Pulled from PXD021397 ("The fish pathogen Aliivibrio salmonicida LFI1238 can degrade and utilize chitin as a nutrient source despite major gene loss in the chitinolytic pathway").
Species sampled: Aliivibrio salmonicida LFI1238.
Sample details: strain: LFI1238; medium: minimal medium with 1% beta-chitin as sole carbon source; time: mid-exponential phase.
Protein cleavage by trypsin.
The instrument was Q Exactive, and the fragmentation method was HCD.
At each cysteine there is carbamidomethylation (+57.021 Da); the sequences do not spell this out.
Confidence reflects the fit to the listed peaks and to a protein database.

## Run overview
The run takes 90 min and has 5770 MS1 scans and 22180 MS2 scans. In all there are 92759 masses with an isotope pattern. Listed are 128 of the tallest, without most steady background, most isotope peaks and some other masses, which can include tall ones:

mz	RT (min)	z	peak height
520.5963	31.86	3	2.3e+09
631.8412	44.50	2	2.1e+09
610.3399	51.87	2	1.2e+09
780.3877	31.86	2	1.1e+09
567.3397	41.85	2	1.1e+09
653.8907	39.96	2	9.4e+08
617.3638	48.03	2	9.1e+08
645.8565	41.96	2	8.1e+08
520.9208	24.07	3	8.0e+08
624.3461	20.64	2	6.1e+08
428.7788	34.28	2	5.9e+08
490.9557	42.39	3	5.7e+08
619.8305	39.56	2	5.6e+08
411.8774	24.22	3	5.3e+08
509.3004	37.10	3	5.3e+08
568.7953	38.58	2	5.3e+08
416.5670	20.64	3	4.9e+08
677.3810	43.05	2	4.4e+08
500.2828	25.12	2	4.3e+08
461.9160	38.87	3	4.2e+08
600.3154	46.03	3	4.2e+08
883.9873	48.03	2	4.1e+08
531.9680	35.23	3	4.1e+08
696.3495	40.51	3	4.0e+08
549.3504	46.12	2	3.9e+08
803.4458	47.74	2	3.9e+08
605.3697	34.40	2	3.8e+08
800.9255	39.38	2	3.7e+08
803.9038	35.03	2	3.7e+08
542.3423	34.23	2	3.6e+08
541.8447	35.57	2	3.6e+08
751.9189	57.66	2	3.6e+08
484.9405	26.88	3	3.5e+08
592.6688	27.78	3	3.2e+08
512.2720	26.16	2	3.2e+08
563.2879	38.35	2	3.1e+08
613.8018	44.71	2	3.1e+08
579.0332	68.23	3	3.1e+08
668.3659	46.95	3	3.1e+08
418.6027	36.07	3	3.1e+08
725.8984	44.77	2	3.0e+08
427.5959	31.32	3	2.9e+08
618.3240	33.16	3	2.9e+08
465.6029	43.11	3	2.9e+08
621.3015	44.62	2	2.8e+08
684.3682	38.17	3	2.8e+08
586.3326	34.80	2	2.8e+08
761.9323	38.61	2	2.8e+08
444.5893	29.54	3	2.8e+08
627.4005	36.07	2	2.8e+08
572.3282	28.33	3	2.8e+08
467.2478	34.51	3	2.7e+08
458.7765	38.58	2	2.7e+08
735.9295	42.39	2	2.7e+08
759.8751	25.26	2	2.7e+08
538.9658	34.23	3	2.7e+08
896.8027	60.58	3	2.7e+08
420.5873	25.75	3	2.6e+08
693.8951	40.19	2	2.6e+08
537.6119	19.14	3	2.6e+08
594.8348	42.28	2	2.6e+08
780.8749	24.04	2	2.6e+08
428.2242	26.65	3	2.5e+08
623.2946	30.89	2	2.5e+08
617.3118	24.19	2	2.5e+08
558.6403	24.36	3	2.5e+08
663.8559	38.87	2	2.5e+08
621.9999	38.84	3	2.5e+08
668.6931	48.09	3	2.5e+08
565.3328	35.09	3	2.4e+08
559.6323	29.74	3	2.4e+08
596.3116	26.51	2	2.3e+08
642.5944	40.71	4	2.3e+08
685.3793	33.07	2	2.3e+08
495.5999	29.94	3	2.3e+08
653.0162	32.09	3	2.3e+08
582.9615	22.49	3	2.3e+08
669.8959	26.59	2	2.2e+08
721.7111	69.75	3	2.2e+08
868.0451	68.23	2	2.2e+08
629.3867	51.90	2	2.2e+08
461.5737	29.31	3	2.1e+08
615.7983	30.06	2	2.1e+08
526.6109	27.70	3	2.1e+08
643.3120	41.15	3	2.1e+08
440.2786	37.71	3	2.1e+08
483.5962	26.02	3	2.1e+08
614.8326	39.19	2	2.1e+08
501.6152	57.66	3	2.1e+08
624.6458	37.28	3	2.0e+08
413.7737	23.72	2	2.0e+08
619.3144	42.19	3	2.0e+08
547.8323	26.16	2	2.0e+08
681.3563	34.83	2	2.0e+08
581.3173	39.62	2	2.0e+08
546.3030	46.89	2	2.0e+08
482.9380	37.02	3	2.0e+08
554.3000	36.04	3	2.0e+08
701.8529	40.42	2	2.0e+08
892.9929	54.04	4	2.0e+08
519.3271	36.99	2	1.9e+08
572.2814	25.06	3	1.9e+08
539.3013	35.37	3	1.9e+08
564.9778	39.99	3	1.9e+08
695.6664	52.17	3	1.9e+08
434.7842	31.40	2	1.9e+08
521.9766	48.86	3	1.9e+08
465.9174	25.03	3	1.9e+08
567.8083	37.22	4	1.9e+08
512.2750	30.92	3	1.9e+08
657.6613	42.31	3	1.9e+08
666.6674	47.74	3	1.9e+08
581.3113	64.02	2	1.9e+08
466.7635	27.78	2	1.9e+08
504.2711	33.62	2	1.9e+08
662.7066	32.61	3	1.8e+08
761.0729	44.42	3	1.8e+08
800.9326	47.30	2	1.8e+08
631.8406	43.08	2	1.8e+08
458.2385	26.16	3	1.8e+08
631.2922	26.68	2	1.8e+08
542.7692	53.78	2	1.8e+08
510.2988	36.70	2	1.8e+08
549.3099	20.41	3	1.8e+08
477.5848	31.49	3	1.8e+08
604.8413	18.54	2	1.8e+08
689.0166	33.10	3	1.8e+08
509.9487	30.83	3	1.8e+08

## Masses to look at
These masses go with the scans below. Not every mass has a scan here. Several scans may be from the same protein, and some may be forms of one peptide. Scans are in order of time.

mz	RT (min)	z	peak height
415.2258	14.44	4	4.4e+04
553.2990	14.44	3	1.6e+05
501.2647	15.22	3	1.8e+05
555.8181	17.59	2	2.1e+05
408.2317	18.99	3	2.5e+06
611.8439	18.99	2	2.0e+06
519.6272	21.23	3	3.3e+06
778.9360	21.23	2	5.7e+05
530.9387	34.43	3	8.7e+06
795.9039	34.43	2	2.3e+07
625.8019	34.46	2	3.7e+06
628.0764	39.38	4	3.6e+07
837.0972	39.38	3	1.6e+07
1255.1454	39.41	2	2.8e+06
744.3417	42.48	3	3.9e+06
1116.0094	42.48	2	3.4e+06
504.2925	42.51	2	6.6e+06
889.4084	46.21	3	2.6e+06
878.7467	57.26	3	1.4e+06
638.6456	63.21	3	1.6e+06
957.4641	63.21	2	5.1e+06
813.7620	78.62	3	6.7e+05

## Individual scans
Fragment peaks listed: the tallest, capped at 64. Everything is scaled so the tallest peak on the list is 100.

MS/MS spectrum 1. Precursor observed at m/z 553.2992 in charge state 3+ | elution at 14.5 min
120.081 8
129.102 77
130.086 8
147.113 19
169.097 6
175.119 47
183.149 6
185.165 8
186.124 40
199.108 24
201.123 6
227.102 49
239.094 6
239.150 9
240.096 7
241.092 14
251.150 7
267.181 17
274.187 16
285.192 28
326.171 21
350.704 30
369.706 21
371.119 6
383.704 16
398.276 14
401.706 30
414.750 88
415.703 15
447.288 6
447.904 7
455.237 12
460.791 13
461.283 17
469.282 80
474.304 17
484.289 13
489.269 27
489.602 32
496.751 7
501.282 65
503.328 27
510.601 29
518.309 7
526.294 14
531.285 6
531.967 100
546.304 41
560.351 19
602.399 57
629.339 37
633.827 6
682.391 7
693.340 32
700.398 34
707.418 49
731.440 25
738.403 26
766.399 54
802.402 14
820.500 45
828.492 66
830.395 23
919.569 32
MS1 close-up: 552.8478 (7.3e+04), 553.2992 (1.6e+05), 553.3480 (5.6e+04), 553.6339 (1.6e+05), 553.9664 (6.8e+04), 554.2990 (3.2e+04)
Likeliest peptide: RIFEM(+15.99)HPEVVTRK
Estimated confidence: secure
Protein: HTH-type transcriptional repressor PurR (purR, B6EH86)
Peak annotations:
y1+ 147.11
y4+ 503.33
y5+ 602.40
y6+ 731.44
y7+ 828.49
y7++ 414.75
b4+ 546.30
b5+ 693.34
b6+ 830.40
b6++ 415.70
y1-H2O+ 129.10
y1-NH3+ 130.09
b5-CH4SO+ 629.34
b6-CH4SO+ 766.40
a4+ 518.31
a6+ 802.40
prec-CH4SO+++ 531.97
internal PEV 326.17
internal PEVVTR 682.39
immonium F 120.08

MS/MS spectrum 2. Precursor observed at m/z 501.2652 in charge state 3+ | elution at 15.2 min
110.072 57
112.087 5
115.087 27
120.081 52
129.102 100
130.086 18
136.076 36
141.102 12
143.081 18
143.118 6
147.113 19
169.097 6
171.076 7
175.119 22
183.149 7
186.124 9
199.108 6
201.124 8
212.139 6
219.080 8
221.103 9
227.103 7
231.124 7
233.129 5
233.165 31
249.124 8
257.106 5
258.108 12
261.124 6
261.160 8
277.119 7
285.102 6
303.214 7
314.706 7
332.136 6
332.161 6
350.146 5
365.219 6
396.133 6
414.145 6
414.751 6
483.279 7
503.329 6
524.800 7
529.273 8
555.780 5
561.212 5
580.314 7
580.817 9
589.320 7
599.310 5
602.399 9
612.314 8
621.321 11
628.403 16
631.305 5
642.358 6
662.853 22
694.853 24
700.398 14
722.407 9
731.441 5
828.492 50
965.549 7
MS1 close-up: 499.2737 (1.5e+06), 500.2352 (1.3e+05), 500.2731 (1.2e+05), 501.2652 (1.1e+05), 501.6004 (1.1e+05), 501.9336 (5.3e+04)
Compared with scan 1, this peptide measures about 156.10 Da lighter. The peaks in common include that scan's y1+, y4+, y5+, y6+, y7+ and y7++.
Likeliest peptide: IFEM(+15.99)HPEVVTRK
Estimated confidence: secure
Protein: HTH-type transcriptional repressor PurR (purR, B6EH86)
Peak annotations:
y1+ 147.11
y2+ 303.21
y4+ 503.33
y5+ 602.40
y6+ 731.44
y7+ 828.49
y7++ 414.75
y8+ 965.55
y8++ 483.28
y10++ 621.32
y11++ 694.85
b2+ 261.16
y1-H2O+ 129.10
y1-NH3+ 130.09
y10-CH4SO++ 589.32
y10-H2O++ 612.31
y11-CH4SO++ 662.85
a2+ 233.17
internal EM(+15.99)H-H2O 396.13
internal EM(+15.99)H 414.15
internal FEM(+15.99)H 561.21
immonium H 110.07
immonium R-NH3 112.09
immonium F 120.08

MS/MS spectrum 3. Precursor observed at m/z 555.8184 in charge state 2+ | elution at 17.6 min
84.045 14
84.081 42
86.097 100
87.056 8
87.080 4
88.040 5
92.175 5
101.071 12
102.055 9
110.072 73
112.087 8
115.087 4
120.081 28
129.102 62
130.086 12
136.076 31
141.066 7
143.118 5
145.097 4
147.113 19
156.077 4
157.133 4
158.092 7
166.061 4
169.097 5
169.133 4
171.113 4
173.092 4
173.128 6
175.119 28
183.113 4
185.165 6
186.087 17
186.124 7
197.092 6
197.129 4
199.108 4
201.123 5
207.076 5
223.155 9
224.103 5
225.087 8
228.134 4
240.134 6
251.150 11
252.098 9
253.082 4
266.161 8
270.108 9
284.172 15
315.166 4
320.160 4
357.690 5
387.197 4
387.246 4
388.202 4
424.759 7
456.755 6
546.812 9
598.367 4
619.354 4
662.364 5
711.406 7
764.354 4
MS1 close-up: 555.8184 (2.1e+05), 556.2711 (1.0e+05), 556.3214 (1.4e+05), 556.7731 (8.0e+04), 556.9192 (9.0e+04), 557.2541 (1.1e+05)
Likeliest peptide: none found

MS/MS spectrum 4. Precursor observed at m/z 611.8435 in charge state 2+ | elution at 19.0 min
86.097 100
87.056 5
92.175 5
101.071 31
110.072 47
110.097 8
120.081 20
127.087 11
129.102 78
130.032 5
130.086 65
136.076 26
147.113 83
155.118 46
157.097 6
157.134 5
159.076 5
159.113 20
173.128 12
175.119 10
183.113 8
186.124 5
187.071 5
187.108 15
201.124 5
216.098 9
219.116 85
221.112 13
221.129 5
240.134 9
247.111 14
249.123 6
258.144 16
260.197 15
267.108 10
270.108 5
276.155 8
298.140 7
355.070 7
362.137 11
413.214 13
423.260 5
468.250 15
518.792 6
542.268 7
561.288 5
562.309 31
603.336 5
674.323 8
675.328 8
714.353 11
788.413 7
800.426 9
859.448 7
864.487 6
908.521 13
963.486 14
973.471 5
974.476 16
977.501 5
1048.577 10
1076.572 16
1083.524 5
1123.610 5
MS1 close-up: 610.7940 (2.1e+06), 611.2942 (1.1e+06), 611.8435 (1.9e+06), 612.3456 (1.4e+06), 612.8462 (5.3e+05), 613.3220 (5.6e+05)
Likeliest peptide: VSQSLREYIK
Estimated confidence: secure
Protein: Transcription termination/antitermination protein NusG (nusG, B6ENR8)
Peak annotations:
y1+ 147.11
y2+ 260.20
y3+ 423.26
y7+ 908.52
y8++ 518.79
y9+ 1123.61
y9++ 562.31
b2+ 187.11
b7+ 800.43
b8+ 963.49
b9+ 1076.57
y1-H2O+ 129.10
y1-NH3+ 130.09
b3-NH3+ 298.14
a2+ 159.11
a9+ 1048.58
internal SL-CO 173.13
internal SL-H2O 183.11
internal SL 201.12
internal SQ 216.10
immonium L/I 86.10
immonium Q 101.07
immonium Y 136.08
Probable second peptide in the scan: M(+15.99)VDALNFHEK [z=2] - b2+ 247.11, y2+ 276.16, b3+ 362.14, y3+ 413.21, y5+ 674.32, y8+ 973.47

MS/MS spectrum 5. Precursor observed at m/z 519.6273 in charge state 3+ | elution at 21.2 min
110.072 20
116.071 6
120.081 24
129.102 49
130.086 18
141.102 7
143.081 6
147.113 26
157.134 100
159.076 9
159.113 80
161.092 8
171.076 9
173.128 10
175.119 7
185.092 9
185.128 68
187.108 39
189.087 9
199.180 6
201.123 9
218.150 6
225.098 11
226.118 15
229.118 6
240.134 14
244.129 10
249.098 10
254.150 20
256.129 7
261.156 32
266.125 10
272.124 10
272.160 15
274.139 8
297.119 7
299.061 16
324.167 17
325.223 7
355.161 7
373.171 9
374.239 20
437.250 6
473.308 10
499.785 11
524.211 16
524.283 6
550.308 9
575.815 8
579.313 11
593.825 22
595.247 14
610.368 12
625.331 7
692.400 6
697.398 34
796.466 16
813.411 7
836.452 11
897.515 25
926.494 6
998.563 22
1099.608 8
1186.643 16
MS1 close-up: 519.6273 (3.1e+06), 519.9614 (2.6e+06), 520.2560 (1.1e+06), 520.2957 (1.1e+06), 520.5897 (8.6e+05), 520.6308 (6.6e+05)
Likeliest peptide: LASVSTTTVSHVINK
Estimated confidence: secure
Protein: HTH-type transcriptional repressor PurR (purR, B6EH86)
Peak annotations:
y1+ 147.11
y2+ 261.16
y3+ 374.24
y4+ 473.31
y5+ 610.37
y6+ 697.40
y7+ 796.47
y8+ 897.52
y9+ 998.56
y9++ 499.79
y10+ 1099.61
y10++ 550.31
y11+ 1186.64
y11++ 593.83
b2+ 185.13
b3+ 272.16
y1-H2O+ 129.10
y1-NH3+ 130.09
y2-NH3+ 244.13
b3-H2O+ 254.15
a2+ 157.13
internal AS 159.08
internal SV-CO 159.11
internal ST-CO 161.09
internal ST-H2O 171.08
internal TV-CO 173.13
internal SV 187.11
internal ST 189.09
internal TV 201.12
internal SH 225.10
internal SVS-H2O 256.13
internal SVS 274.14
internal VSH 324.17
internal SHVI 437.25
immonium H 110.07
Probable second peptide in the scan: HQEEAQGSIDAFVK [z=3] - b2+ 266.13, b4+ 524.21, y5+ 579.31, b5+ 595.25, y6+ 692.40, y8+ 836.45

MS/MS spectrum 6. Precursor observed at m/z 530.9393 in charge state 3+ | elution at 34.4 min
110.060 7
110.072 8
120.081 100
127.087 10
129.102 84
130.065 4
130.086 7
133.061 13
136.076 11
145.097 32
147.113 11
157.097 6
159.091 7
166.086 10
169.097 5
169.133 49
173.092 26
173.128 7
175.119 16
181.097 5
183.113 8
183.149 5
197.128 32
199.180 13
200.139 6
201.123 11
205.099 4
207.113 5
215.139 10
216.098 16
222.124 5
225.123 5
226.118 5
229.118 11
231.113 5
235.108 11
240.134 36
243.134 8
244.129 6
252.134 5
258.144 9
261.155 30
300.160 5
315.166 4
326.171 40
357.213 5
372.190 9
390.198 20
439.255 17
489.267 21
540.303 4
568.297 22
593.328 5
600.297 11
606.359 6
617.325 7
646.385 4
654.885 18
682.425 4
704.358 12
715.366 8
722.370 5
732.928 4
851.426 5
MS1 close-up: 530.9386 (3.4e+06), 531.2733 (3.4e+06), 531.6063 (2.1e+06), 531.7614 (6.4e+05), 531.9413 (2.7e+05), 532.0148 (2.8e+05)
Likeliest peptide: ATPVELEFSQVEKN
Estimated confidence: secure
Protein: Transcription termination/antitermination protein NusG (nusG, B6ENR8)
Peak annotations:
y1+ 133.06
y2+ 261.16
y3+ 390.20
y4+ 489.27
y5+ 617.33
y6+ 704.36
y7+ 851.43
b2+ 173.09
y2-NH3+ 244.13
y3-H2O+ 372.19
y5-NH3+ 600.30
y5-H2O++ 300.16
b3-H2O+ 252.13
b6-H2O+ 593.33
b7-H2O+ 722.37
a2+ 145.10
internal SQV 315.17
internal PVE 326.17
internal VEK 357.21
internal PVEL 439.26
internal PVELE 568.30
internal PVELEF 715.37
immonium F 120.08

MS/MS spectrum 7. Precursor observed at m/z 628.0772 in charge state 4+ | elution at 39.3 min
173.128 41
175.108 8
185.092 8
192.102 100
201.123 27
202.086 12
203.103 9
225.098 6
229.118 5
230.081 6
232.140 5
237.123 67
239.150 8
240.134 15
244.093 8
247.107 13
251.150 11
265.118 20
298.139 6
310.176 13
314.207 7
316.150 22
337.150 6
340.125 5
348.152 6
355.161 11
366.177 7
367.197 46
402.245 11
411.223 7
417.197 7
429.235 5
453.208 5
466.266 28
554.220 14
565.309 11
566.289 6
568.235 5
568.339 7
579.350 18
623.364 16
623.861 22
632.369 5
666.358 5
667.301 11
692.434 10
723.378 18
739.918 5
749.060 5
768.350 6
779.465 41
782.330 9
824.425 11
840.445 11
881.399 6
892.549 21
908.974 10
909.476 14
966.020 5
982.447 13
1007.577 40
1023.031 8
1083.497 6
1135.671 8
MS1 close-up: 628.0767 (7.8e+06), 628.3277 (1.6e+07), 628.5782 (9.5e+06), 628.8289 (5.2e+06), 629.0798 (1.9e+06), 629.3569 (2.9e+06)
Likeliest peptide: YTTVDLHSDVDQKDISLLVGYK
Estimated confidence: secure
Protein: Outer membrane protein (VSAL_I1475, B6EL61)
Peak annotations:
y2+ 310.18
y3+ 367.20
y4+ 466.27
y5+ 579.35
y6+ 692.43
y7+ 779.47
y8+ 892.55
y9+ 1007.58
y10+ 1135.67
y10++ 568.34
y11++ 632.37
y15++ 840.45
y16++ 908.97
y18++ 1023.03
y20+++ 749.06
b2+ 265.12
y11-H2O++ 623.36
y11-NH3++ 623.86
b2-H2O+ 247.11
b3-H2O+ 348.15
a2+ 237.12
internal TV-CO 173.13
internal TT-CO 175.11
internal TT-H2O 185.09
internal TV 201.12
internal TT 203.10
internal HS 225.10
internal DL 229.12
internal DQ 244.09
internal LH 251.15
internal TVD-H2O 298.14
internal ISL 314.21
internal TVD 316.15
internal HSD 340.13
internal DLH 366.18
internal TTVD 417.20
internal TVDL 429.24
internal DLHS 453.21
y16++ isotope 909.48

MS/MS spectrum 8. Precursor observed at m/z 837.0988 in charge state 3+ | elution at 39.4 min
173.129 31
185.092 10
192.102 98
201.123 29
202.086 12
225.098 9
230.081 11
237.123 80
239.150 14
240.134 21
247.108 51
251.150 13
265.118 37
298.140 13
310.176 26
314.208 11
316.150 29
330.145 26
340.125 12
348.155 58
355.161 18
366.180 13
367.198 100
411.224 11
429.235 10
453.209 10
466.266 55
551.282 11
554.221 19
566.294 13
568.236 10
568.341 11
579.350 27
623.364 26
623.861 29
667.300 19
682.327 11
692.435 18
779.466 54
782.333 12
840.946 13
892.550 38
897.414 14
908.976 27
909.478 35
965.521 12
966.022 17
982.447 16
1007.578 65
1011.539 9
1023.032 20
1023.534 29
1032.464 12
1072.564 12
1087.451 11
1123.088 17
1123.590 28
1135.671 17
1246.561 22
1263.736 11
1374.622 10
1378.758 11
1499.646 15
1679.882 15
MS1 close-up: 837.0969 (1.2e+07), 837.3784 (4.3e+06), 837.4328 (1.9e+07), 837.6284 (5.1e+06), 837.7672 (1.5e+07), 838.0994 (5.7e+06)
The same neutral mass as scan 7, at another charge and at about the same time. The peaks in common include that scan's y6+, y7+, y8+, y9+, y10+, y10++, y16++ and y18++.
Likeliest peptide: YTTVDLHSDVDQKDISLLVGYK
Estimated confidence: secure
Protein: Outer membrane protein (VSAL_I1475, B6EL61)
Peak annotations:
y2+ 310.18
y3+ 367.20
y4+ 466.27
y5+ 579.35
y6+ 692.44
y7+ 779.47
y8+ 892.55
y9+ 1007.58
y10+ 1135.67
y10++ 568.34
y11+ 1263.74
y12+ 1378.76
y15+ 1679.88
y16++ 908.98
y17++ 965.52
y18++ 1023.03
y19++ 1072.56
y20++ 1123.09
b2+ 265.12
b9+ 1032.46
b11+ 1246.56
b12+ 1374.62
y11-H2O++ 623.36
y11-NH3++ 623.86
b2-H2O+ 247.11
b3-H2O+ 348.16
a2+ 237.12
internal TV-CO 173.13
internal TV 201.12
internal HS 225.10
internal LH 251.15
internal TVD-H2O 298.14
internal ISL 314.21
internal TVD 316.15
internal HSD 340.13
internal DLH 366.18
internal TVDL 429.24
internal DLHS 453.21
y16++ isotope 909.48
y17++ isotope 966.02
y18++ isotope 1023.53
y20++ isotope 1123.59
Probable second peptide in the scan: AKDEADEQEAMATLNTKPEDGGFGSAMADAFK [z=4] - y5+ 551.28, y6+ 682.33, y9+ 897.41, b10+ 1087.45, y15+ 1499.65

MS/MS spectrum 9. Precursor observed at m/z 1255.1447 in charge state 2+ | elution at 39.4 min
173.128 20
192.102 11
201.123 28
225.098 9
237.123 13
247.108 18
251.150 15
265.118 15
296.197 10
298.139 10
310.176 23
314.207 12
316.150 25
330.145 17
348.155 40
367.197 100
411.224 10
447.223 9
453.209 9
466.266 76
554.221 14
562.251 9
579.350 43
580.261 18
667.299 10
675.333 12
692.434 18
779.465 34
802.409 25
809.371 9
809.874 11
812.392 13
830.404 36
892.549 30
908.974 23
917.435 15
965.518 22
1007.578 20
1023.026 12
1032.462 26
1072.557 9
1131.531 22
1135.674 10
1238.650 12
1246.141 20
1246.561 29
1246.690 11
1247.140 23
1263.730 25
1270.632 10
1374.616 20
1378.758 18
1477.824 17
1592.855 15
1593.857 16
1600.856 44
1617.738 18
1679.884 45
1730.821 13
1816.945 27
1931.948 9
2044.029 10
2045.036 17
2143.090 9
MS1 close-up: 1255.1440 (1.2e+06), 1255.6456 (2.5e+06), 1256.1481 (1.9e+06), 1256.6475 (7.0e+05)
The same neutral mass as scan 8, in a different charge state and at about the same time. The peaks in common include scan 8's y10+, y11+, y12+, y15+, y16++, y17++, y18++ and y19++.
Likeliest peptide: YTTVDLHSDVDQKDISLLVGYK
Estimated confidence: secure
Protein: Outer membrane protein (VSAL_I1475, B6EL61)
Peak annotations:
y2+ 310.18
y3+ 367.20
y4+ 466.27
y5+ 579.35
y6+ 692.43
y7+ 779.47
y8+ 892.55
y9+ 1007.58
y10+ 1135.67
y11+ 1263.73
y12+ 1378.76
y13+ 1477.82
y14+ 1592.86
y15+ 1679.88
y16+ 1816.95
y16++ 908.97
y17++ 965.52
y18+ 2045.04
y18++ 1023.03
y19++ 1072.56
b2+ 265.12
b5+ 580.26
b7+ 830.40
b8+ 917.44
b9+ 1032.46
b10+ 1131.53
b11+ 1246.56
b12+ 1374.62
b14+ 1617.74
b14++ 809.37
b15+ 1730.82
b18+ 2044.03
b19+ 2143.09
b2-H2O+ 247.11
b3-H2O+ 348.16
b4-H2O+ 447.22
b5-H2O+ 562.25
b6-H2O+ 675.33
b7-H2O+ 812.39
a2+ 237.12
a7+ 802.41
prec-H2O++ 1246.14
internal TV-CO 173.13
internal TV 201.12
internal HS 225.10
internal LH 251.15
internal ISL-H2O 296.20
internal TVD-H2O 298.14
internal ISL 314.21
internal TVD 316.15
internal DLHS 453.21
b14++ isotope 809.87
y14+ isotope 1593.86

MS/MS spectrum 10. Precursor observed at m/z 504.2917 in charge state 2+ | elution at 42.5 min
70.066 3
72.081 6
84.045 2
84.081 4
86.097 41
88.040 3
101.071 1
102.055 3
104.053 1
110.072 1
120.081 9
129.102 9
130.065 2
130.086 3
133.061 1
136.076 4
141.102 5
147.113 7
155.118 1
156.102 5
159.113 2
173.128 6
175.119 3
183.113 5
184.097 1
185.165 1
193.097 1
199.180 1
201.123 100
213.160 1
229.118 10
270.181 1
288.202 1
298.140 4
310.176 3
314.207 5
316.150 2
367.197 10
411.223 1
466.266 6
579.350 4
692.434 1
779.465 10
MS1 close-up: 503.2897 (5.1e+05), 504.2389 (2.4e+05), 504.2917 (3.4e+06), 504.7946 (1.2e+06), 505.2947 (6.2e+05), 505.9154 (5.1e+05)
Relative to scan 8, the neutral mass is about 1501.71 Da lighter. Shared peaks include scan 8's y2+, y3+, y4+, y5+, y6+ and y7+.
Likeliest peptide: DISLLVGYK
Estimated confidence: secure
Protein: Outer membrane protein (VSAL_I1475, B6EL61)
Peak annotations:
y1+ 147.11
y2+ 310.18
y3+ 367.20
y4+ 466.27
y5+ 579.35
y6+ 692.43
y7+ 779.47
b2+ 229.12
b3+ 316.15
y1-H2O+ 129.10
y1-NH3+ 130.09
b3-H2O+ 298.14
b4-H2O+ 411.22
a1+ 88.04
a2+ 201.12
internal LV-CO 185.17
internal LV 213.16
internal LVG 270.18
internal ISL 314.21
immonium V 72.08
immonium K-NH3 84.08
immonium L/I 86.10
immonium Y 136.08

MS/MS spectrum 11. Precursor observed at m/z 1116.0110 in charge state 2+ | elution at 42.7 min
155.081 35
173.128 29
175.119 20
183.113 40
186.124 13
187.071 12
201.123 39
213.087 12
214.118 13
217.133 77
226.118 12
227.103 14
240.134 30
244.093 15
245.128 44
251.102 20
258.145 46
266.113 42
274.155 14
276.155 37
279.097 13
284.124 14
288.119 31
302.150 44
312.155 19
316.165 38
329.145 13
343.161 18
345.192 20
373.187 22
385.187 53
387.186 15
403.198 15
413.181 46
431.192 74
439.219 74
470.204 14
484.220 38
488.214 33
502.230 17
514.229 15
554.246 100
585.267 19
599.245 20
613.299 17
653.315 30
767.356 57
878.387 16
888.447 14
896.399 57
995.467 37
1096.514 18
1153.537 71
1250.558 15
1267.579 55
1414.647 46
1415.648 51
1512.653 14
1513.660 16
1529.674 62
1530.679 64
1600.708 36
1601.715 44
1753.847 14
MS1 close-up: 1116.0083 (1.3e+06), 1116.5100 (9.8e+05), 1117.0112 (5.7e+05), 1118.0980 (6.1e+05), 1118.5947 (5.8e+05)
Likeliest peptide: VTEGPFADFNGTVENVDYEK
Estimated confidence: secure
Protein: Transcription termination/antitermination protein NusG (nusG, B6ENR8)
Peak annotations:
y2+ 276.16
y3+ 439.22
y4+ 554.25
y5+ 653.32
y6+ 767.36
y7+ 896.40
y8+ 995.47
y9+ 1096.51
y10+ 1153.54
y11+ 1267.58
y12+ 1414.65
y13+ 1529.67
y14+ 1600.71
b2+ 201.12
b4+ 387.19
y2-H2O+ 258.15
y7-H2O+ 878.39
y11-NH3+ 1250.56
y13-NH3+ 1512.65
b2-H2O+ 183.11
b3-H2O+ 312.16
b6-H2O+ 613.30
a2+ 173.13
internal GP 155.08
internal NV-CO 186.12
internal EG 187.07
internal NV 214.12
internal PF-CO 217.13
internal EN 244.09
internal PF 245.13
internal DY-CO 251.10
internal EGP-H2O 266.11
internal DY 279.10
internal EGP 284.12
internal TEG 288.12
internal GPF 302.15
internal PFA 316.17
internal NVD 329.15
internal VEN 343.16
internal GPFA 373.19
internal EGPF 431.19
y12+ isotope 1415.65
y13-NH3+ isotope 1513.66
y13+ isotope 1530.68
y14+ isotope 1601.72

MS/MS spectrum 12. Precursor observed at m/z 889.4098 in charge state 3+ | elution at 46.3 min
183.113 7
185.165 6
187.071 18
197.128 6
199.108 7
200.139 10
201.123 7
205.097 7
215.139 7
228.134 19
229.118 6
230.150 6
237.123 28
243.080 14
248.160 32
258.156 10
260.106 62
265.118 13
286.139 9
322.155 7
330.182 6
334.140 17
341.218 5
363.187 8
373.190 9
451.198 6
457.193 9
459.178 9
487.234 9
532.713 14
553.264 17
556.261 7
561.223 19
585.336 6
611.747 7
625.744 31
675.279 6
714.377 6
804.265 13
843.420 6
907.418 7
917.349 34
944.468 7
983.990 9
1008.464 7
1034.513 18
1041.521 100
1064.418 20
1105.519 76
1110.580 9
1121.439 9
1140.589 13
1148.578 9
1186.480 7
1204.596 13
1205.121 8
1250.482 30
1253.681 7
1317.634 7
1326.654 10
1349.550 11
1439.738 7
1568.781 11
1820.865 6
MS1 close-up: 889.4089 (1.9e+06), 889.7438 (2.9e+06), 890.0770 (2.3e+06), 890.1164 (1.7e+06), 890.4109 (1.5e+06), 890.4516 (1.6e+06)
Likeliest peptide: M(+31.99)HNMEELFGEVLVPTEEVVEM(+15.99)R
Estimated confidence: uncertain
Lower-ranked matches: MHNM(+31.99)EELFGEVLVPTEEVVEM(+15.99)R - uncertain
Protein: Transcription termination/antitermination protein NusG (nusG, B6ENR8)
Peak annotations, assuming the first:
y2+ 322.16
y3+ 451.20
y7+ 907.42
y8+ 1008.46
y9+ 1105.52
y9++ 553.26
y10+ 1204.60
b6+ 804.27
b7+ 917.35
b7++ 459.18
b8+ 1064.42
b8++ 532.71
b9+ 1121.44
b9++ 561.22
b10+ 1250.48
b10++ 625.74
b11+ 1349.55
b11++ 675.28
y2-CH4SO+ 258.16
y5-CH4SO+ 585.34
y6-CH4SO+ 714.38
y7-CH4SO+ 843.42
y8-CH4SO+ 944.47
y9-CH4SO+ 1041.52
y10-CH4SO+ 1140.59
y11-CH4SO+ 1253.68
internal GEV 286.14
internal FGE 334.14
internal PTEE 457.19
internal PTEEV 556.26

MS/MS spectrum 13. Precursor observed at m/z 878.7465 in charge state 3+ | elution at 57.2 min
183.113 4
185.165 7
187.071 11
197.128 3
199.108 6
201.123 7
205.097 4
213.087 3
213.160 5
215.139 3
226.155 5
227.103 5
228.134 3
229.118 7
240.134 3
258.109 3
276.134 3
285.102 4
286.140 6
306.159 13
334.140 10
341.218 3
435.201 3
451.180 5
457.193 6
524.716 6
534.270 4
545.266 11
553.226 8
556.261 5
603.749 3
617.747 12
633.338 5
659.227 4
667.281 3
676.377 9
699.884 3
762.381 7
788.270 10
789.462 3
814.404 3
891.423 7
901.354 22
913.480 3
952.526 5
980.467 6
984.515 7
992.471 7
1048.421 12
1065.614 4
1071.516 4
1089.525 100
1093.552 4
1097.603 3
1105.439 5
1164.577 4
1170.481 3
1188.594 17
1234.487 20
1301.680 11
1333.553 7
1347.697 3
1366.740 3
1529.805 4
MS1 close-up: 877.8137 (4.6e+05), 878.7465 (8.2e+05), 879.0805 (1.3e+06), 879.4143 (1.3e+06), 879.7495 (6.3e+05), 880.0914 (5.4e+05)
Likeliest peptide: M(+15.99)HNMEELFGEVLVPTEEVVEMR
Estimated confidence: probable
Lower-ranked matches: MHNM(+15.99)EELFGEVLVPTEEVVEMR - outside chance
Protein: Transcription termination/antitermination protein NusG (nusG, B6ENR8)
Peak annotations, assuming the first:
y2+ 306.16
y3+ 435.20
y4+ 534.27
y5+ 633.34
y6+ 762.38
y7+ 891.42
y8+ 992.47
y9+ 1089.53
y9++ 545.27
y10+ 1188.59
y11+ 1301.68
b2+ 285.10
b5+ 659.23
b6+ 788.27
b7+ 901.35
b7++ 451.18
b8+ 1048.42
b8++ 524.72
b9+ 1105.44
b9++ 553.23
b10+ 1234.49
b10++ 617.75
b11+ 1333.55
b11++ 667.28
y9-H2O+ 1071.52
b10-CH4SO+ 1170.48
internal VL-CO 185.17
internal GE 187.07
internal VP 197.13
internal PT 199.11
internal EV-CO 201.12
internal FG 205.10
internal VL 213.16
internal EV 229.12
internal GEV 286.14
internal FGE 334.14
internal PTEE 457.19
internal PTEEV 556.26

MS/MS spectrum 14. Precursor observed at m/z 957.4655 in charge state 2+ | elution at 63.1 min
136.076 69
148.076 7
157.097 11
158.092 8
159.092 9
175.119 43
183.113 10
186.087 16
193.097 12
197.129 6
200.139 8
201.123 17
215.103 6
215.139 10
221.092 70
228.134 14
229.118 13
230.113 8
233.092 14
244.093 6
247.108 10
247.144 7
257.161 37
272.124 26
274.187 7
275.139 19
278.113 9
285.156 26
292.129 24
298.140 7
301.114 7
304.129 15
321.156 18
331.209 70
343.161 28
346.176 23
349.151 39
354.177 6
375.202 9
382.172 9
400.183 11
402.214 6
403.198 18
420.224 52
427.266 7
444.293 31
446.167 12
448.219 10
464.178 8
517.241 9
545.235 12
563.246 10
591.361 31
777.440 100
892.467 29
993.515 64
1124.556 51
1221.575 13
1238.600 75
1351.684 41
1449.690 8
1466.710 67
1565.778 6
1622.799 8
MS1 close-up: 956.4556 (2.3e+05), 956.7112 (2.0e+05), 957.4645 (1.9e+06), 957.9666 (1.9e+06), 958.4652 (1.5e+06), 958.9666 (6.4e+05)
Likeliest peptide: YGAGVDLNMTDWFIGVR
Estimated confidence: secure
Protein: Outer membrane protein (VSAL_I1475, B6EL61)
Peak annotations:
y1+ 175.12
y2+ 274.19
y3+ 331.21
y4+ 444.29
y5+ 591.36
y6+ 777.44
y7+ 892.47
y8+ 993.52
y9+ 1124.56
y10+ 1238.60
y11+ 1351.68
y12+ 1466.71
y13+ 1565.78
y14+ 1622.80
b2+ 221.09
b3+ 292.13
b4+ 349.15
b5+ 448.22
b6+ 563.25
y1-NH3+ 158.09
y2-NH3+ 257.16
y4-NH3+ 427.27
y10-NH3+ 1221.58
y12-NH3+ 1449.69
b6-H2O+ 545.24
a2+ 193.10
a4+ 321.16
a5+ 420.22
internal GV 157.10
internal GAG 186.09
internal LN-CO 200.14
internal DL-CO 201.12
internal VD 215.10
internal LN 228.13
internal DL 229.12
internal GVD 272.12
internal GAGV 285.16
internal DLN 343.16
immonium Y 136.08
immonium W 159.09

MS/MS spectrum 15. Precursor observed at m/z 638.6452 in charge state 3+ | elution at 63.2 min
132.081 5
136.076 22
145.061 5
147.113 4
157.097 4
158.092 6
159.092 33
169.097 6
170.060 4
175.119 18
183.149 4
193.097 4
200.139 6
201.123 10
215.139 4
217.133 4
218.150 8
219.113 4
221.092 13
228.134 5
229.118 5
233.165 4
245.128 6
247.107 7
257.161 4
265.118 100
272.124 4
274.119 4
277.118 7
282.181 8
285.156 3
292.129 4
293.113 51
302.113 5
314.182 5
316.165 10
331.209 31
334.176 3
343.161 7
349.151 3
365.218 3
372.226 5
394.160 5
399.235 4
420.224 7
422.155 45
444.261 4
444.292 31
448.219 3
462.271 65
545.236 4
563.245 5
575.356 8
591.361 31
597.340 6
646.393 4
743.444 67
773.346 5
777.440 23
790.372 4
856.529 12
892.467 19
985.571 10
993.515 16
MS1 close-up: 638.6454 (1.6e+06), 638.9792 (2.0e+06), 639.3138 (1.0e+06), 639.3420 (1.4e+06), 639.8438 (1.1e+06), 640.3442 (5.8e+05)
Same neutral mass as scan 14, in a different charge state and at about the same time. The peaks in common include scan 14's b6+, y1+, y3+, y4+, y5+, y6+, y7+ and y8+.
Likeliest peptide: YGAGVDLNMTDWFIGVR
Estimated confidence: secure
Protein: Outer membrane protein (VSAL_I1475, B6EL61)
Peak annotations:
y1+ 175.12
y3+ 331.21
y4+ 444.29
y5+ 591.36
y6+ 777.44
y7+ 892.47
y8+ 993.52
b2+ 221.09
b3+ 292.13
b4+ 349.15
b5+ 448.22
b6+ 563.25
b8+ 790.37
y1-NH3+ 158.09
y2-NH3+ 257.16
y3-NH3+ 314.18
b3-H2O+ 274.12
b6-H2O+ 545.24
b8-NH3+ 773.35
a2+ 193.10
a5+ 420.22
internal AGV 228.13
internal GVD 272.12
internal GAGV 285.16
internal DLN 343.16
immonium Y 136.08
immonium W 159.09

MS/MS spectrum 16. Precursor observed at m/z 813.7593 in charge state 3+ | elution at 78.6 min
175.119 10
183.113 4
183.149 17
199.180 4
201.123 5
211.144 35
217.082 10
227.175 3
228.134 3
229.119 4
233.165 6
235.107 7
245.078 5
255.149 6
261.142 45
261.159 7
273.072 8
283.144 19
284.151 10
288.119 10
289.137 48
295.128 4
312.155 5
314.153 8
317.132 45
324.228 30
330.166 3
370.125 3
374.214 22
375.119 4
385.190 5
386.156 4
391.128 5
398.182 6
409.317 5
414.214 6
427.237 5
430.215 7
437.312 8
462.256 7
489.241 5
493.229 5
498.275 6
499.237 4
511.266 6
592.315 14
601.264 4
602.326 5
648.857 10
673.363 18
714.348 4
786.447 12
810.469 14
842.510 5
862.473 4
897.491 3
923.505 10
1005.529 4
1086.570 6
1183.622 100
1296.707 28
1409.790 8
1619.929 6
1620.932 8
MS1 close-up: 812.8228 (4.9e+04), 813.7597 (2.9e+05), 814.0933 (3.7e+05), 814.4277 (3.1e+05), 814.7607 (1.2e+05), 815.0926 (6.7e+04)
Likeliest peptide: unidentified

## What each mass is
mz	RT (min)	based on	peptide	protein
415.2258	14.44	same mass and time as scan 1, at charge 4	RIFEM(+15.99)HPEVVTRK	purR
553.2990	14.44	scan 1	RIFEM(+15.99)HPEVVTRK	purR
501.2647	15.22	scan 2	IFEM(+15.99)HPEVVTRK	purR
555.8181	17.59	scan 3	no label	-
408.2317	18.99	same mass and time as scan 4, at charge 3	VSQSLREYIK	nusG
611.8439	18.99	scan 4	VSQSLREYIK	nusG
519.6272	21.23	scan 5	LASVSTTTVSHVINK	purR
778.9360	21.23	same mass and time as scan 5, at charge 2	LASVSTTTVSHVINK	purR
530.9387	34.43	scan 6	ATPVELEFSQVEKN	nusG
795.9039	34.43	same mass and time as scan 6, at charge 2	ATPVELEFSQVEKN	nusG
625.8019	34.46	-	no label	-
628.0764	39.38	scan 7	YTTVDLHSDVDQKDISLLVGYK	Outer membrane protein (B6EL61)
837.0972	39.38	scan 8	YTTVDLHSDVDQKDISLLVGYK	Outer membrane protein (B6EL61)
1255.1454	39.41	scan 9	YTTVDLHSDVDQKDISLLVGYK	Outer membrane protein (B6EL61)
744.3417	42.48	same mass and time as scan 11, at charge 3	VTEGPFADFNGTVENVDYEK	nusG
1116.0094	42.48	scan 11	VTEGPFADFNGTVENVDYEK	nusG
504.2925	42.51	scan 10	DISLLVGYK	Outer membrane protein (B6EL61)
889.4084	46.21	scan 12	M(+31.99)HNMEELFGEVLVPTEEVVEM(+15.99)R (site uncertain)	nusG
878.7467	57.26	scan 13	M(+15.99)HNMEELFGEVLVPTEEVVEMR (site uncertain)	nusG
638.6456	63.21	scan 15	YGAGVDLNMTDWFIGVR	Outer membrane protein (B6EL61)
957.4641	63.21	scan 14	YGAGVDLNMTDWFIGVR	Outer membrane protein (B6EL61)
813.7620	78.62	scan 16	no label	-

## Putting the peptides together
- Scans 1, 2 and 5: 3 peptides of HTH-type transcriptional repressor PurR (purR, B6EH86). These scans cover residues 10-24 and 316-328 of its 333 residues.
- Scans 4, 6, 11, 12 and 13: 4 peptides of Transcription termination/antitermination protein NusG (nusG, B6ENR8). These scans cover residues 22-53, 136-155 and 168-181 of its 181 residues.
- Scans 7, 8, 9, 10, 14 and 15: 3 peptides of Outer membrane protein (VSAL_I1475, B6EL61). These scans cover residues 168-206 of its 212 residues.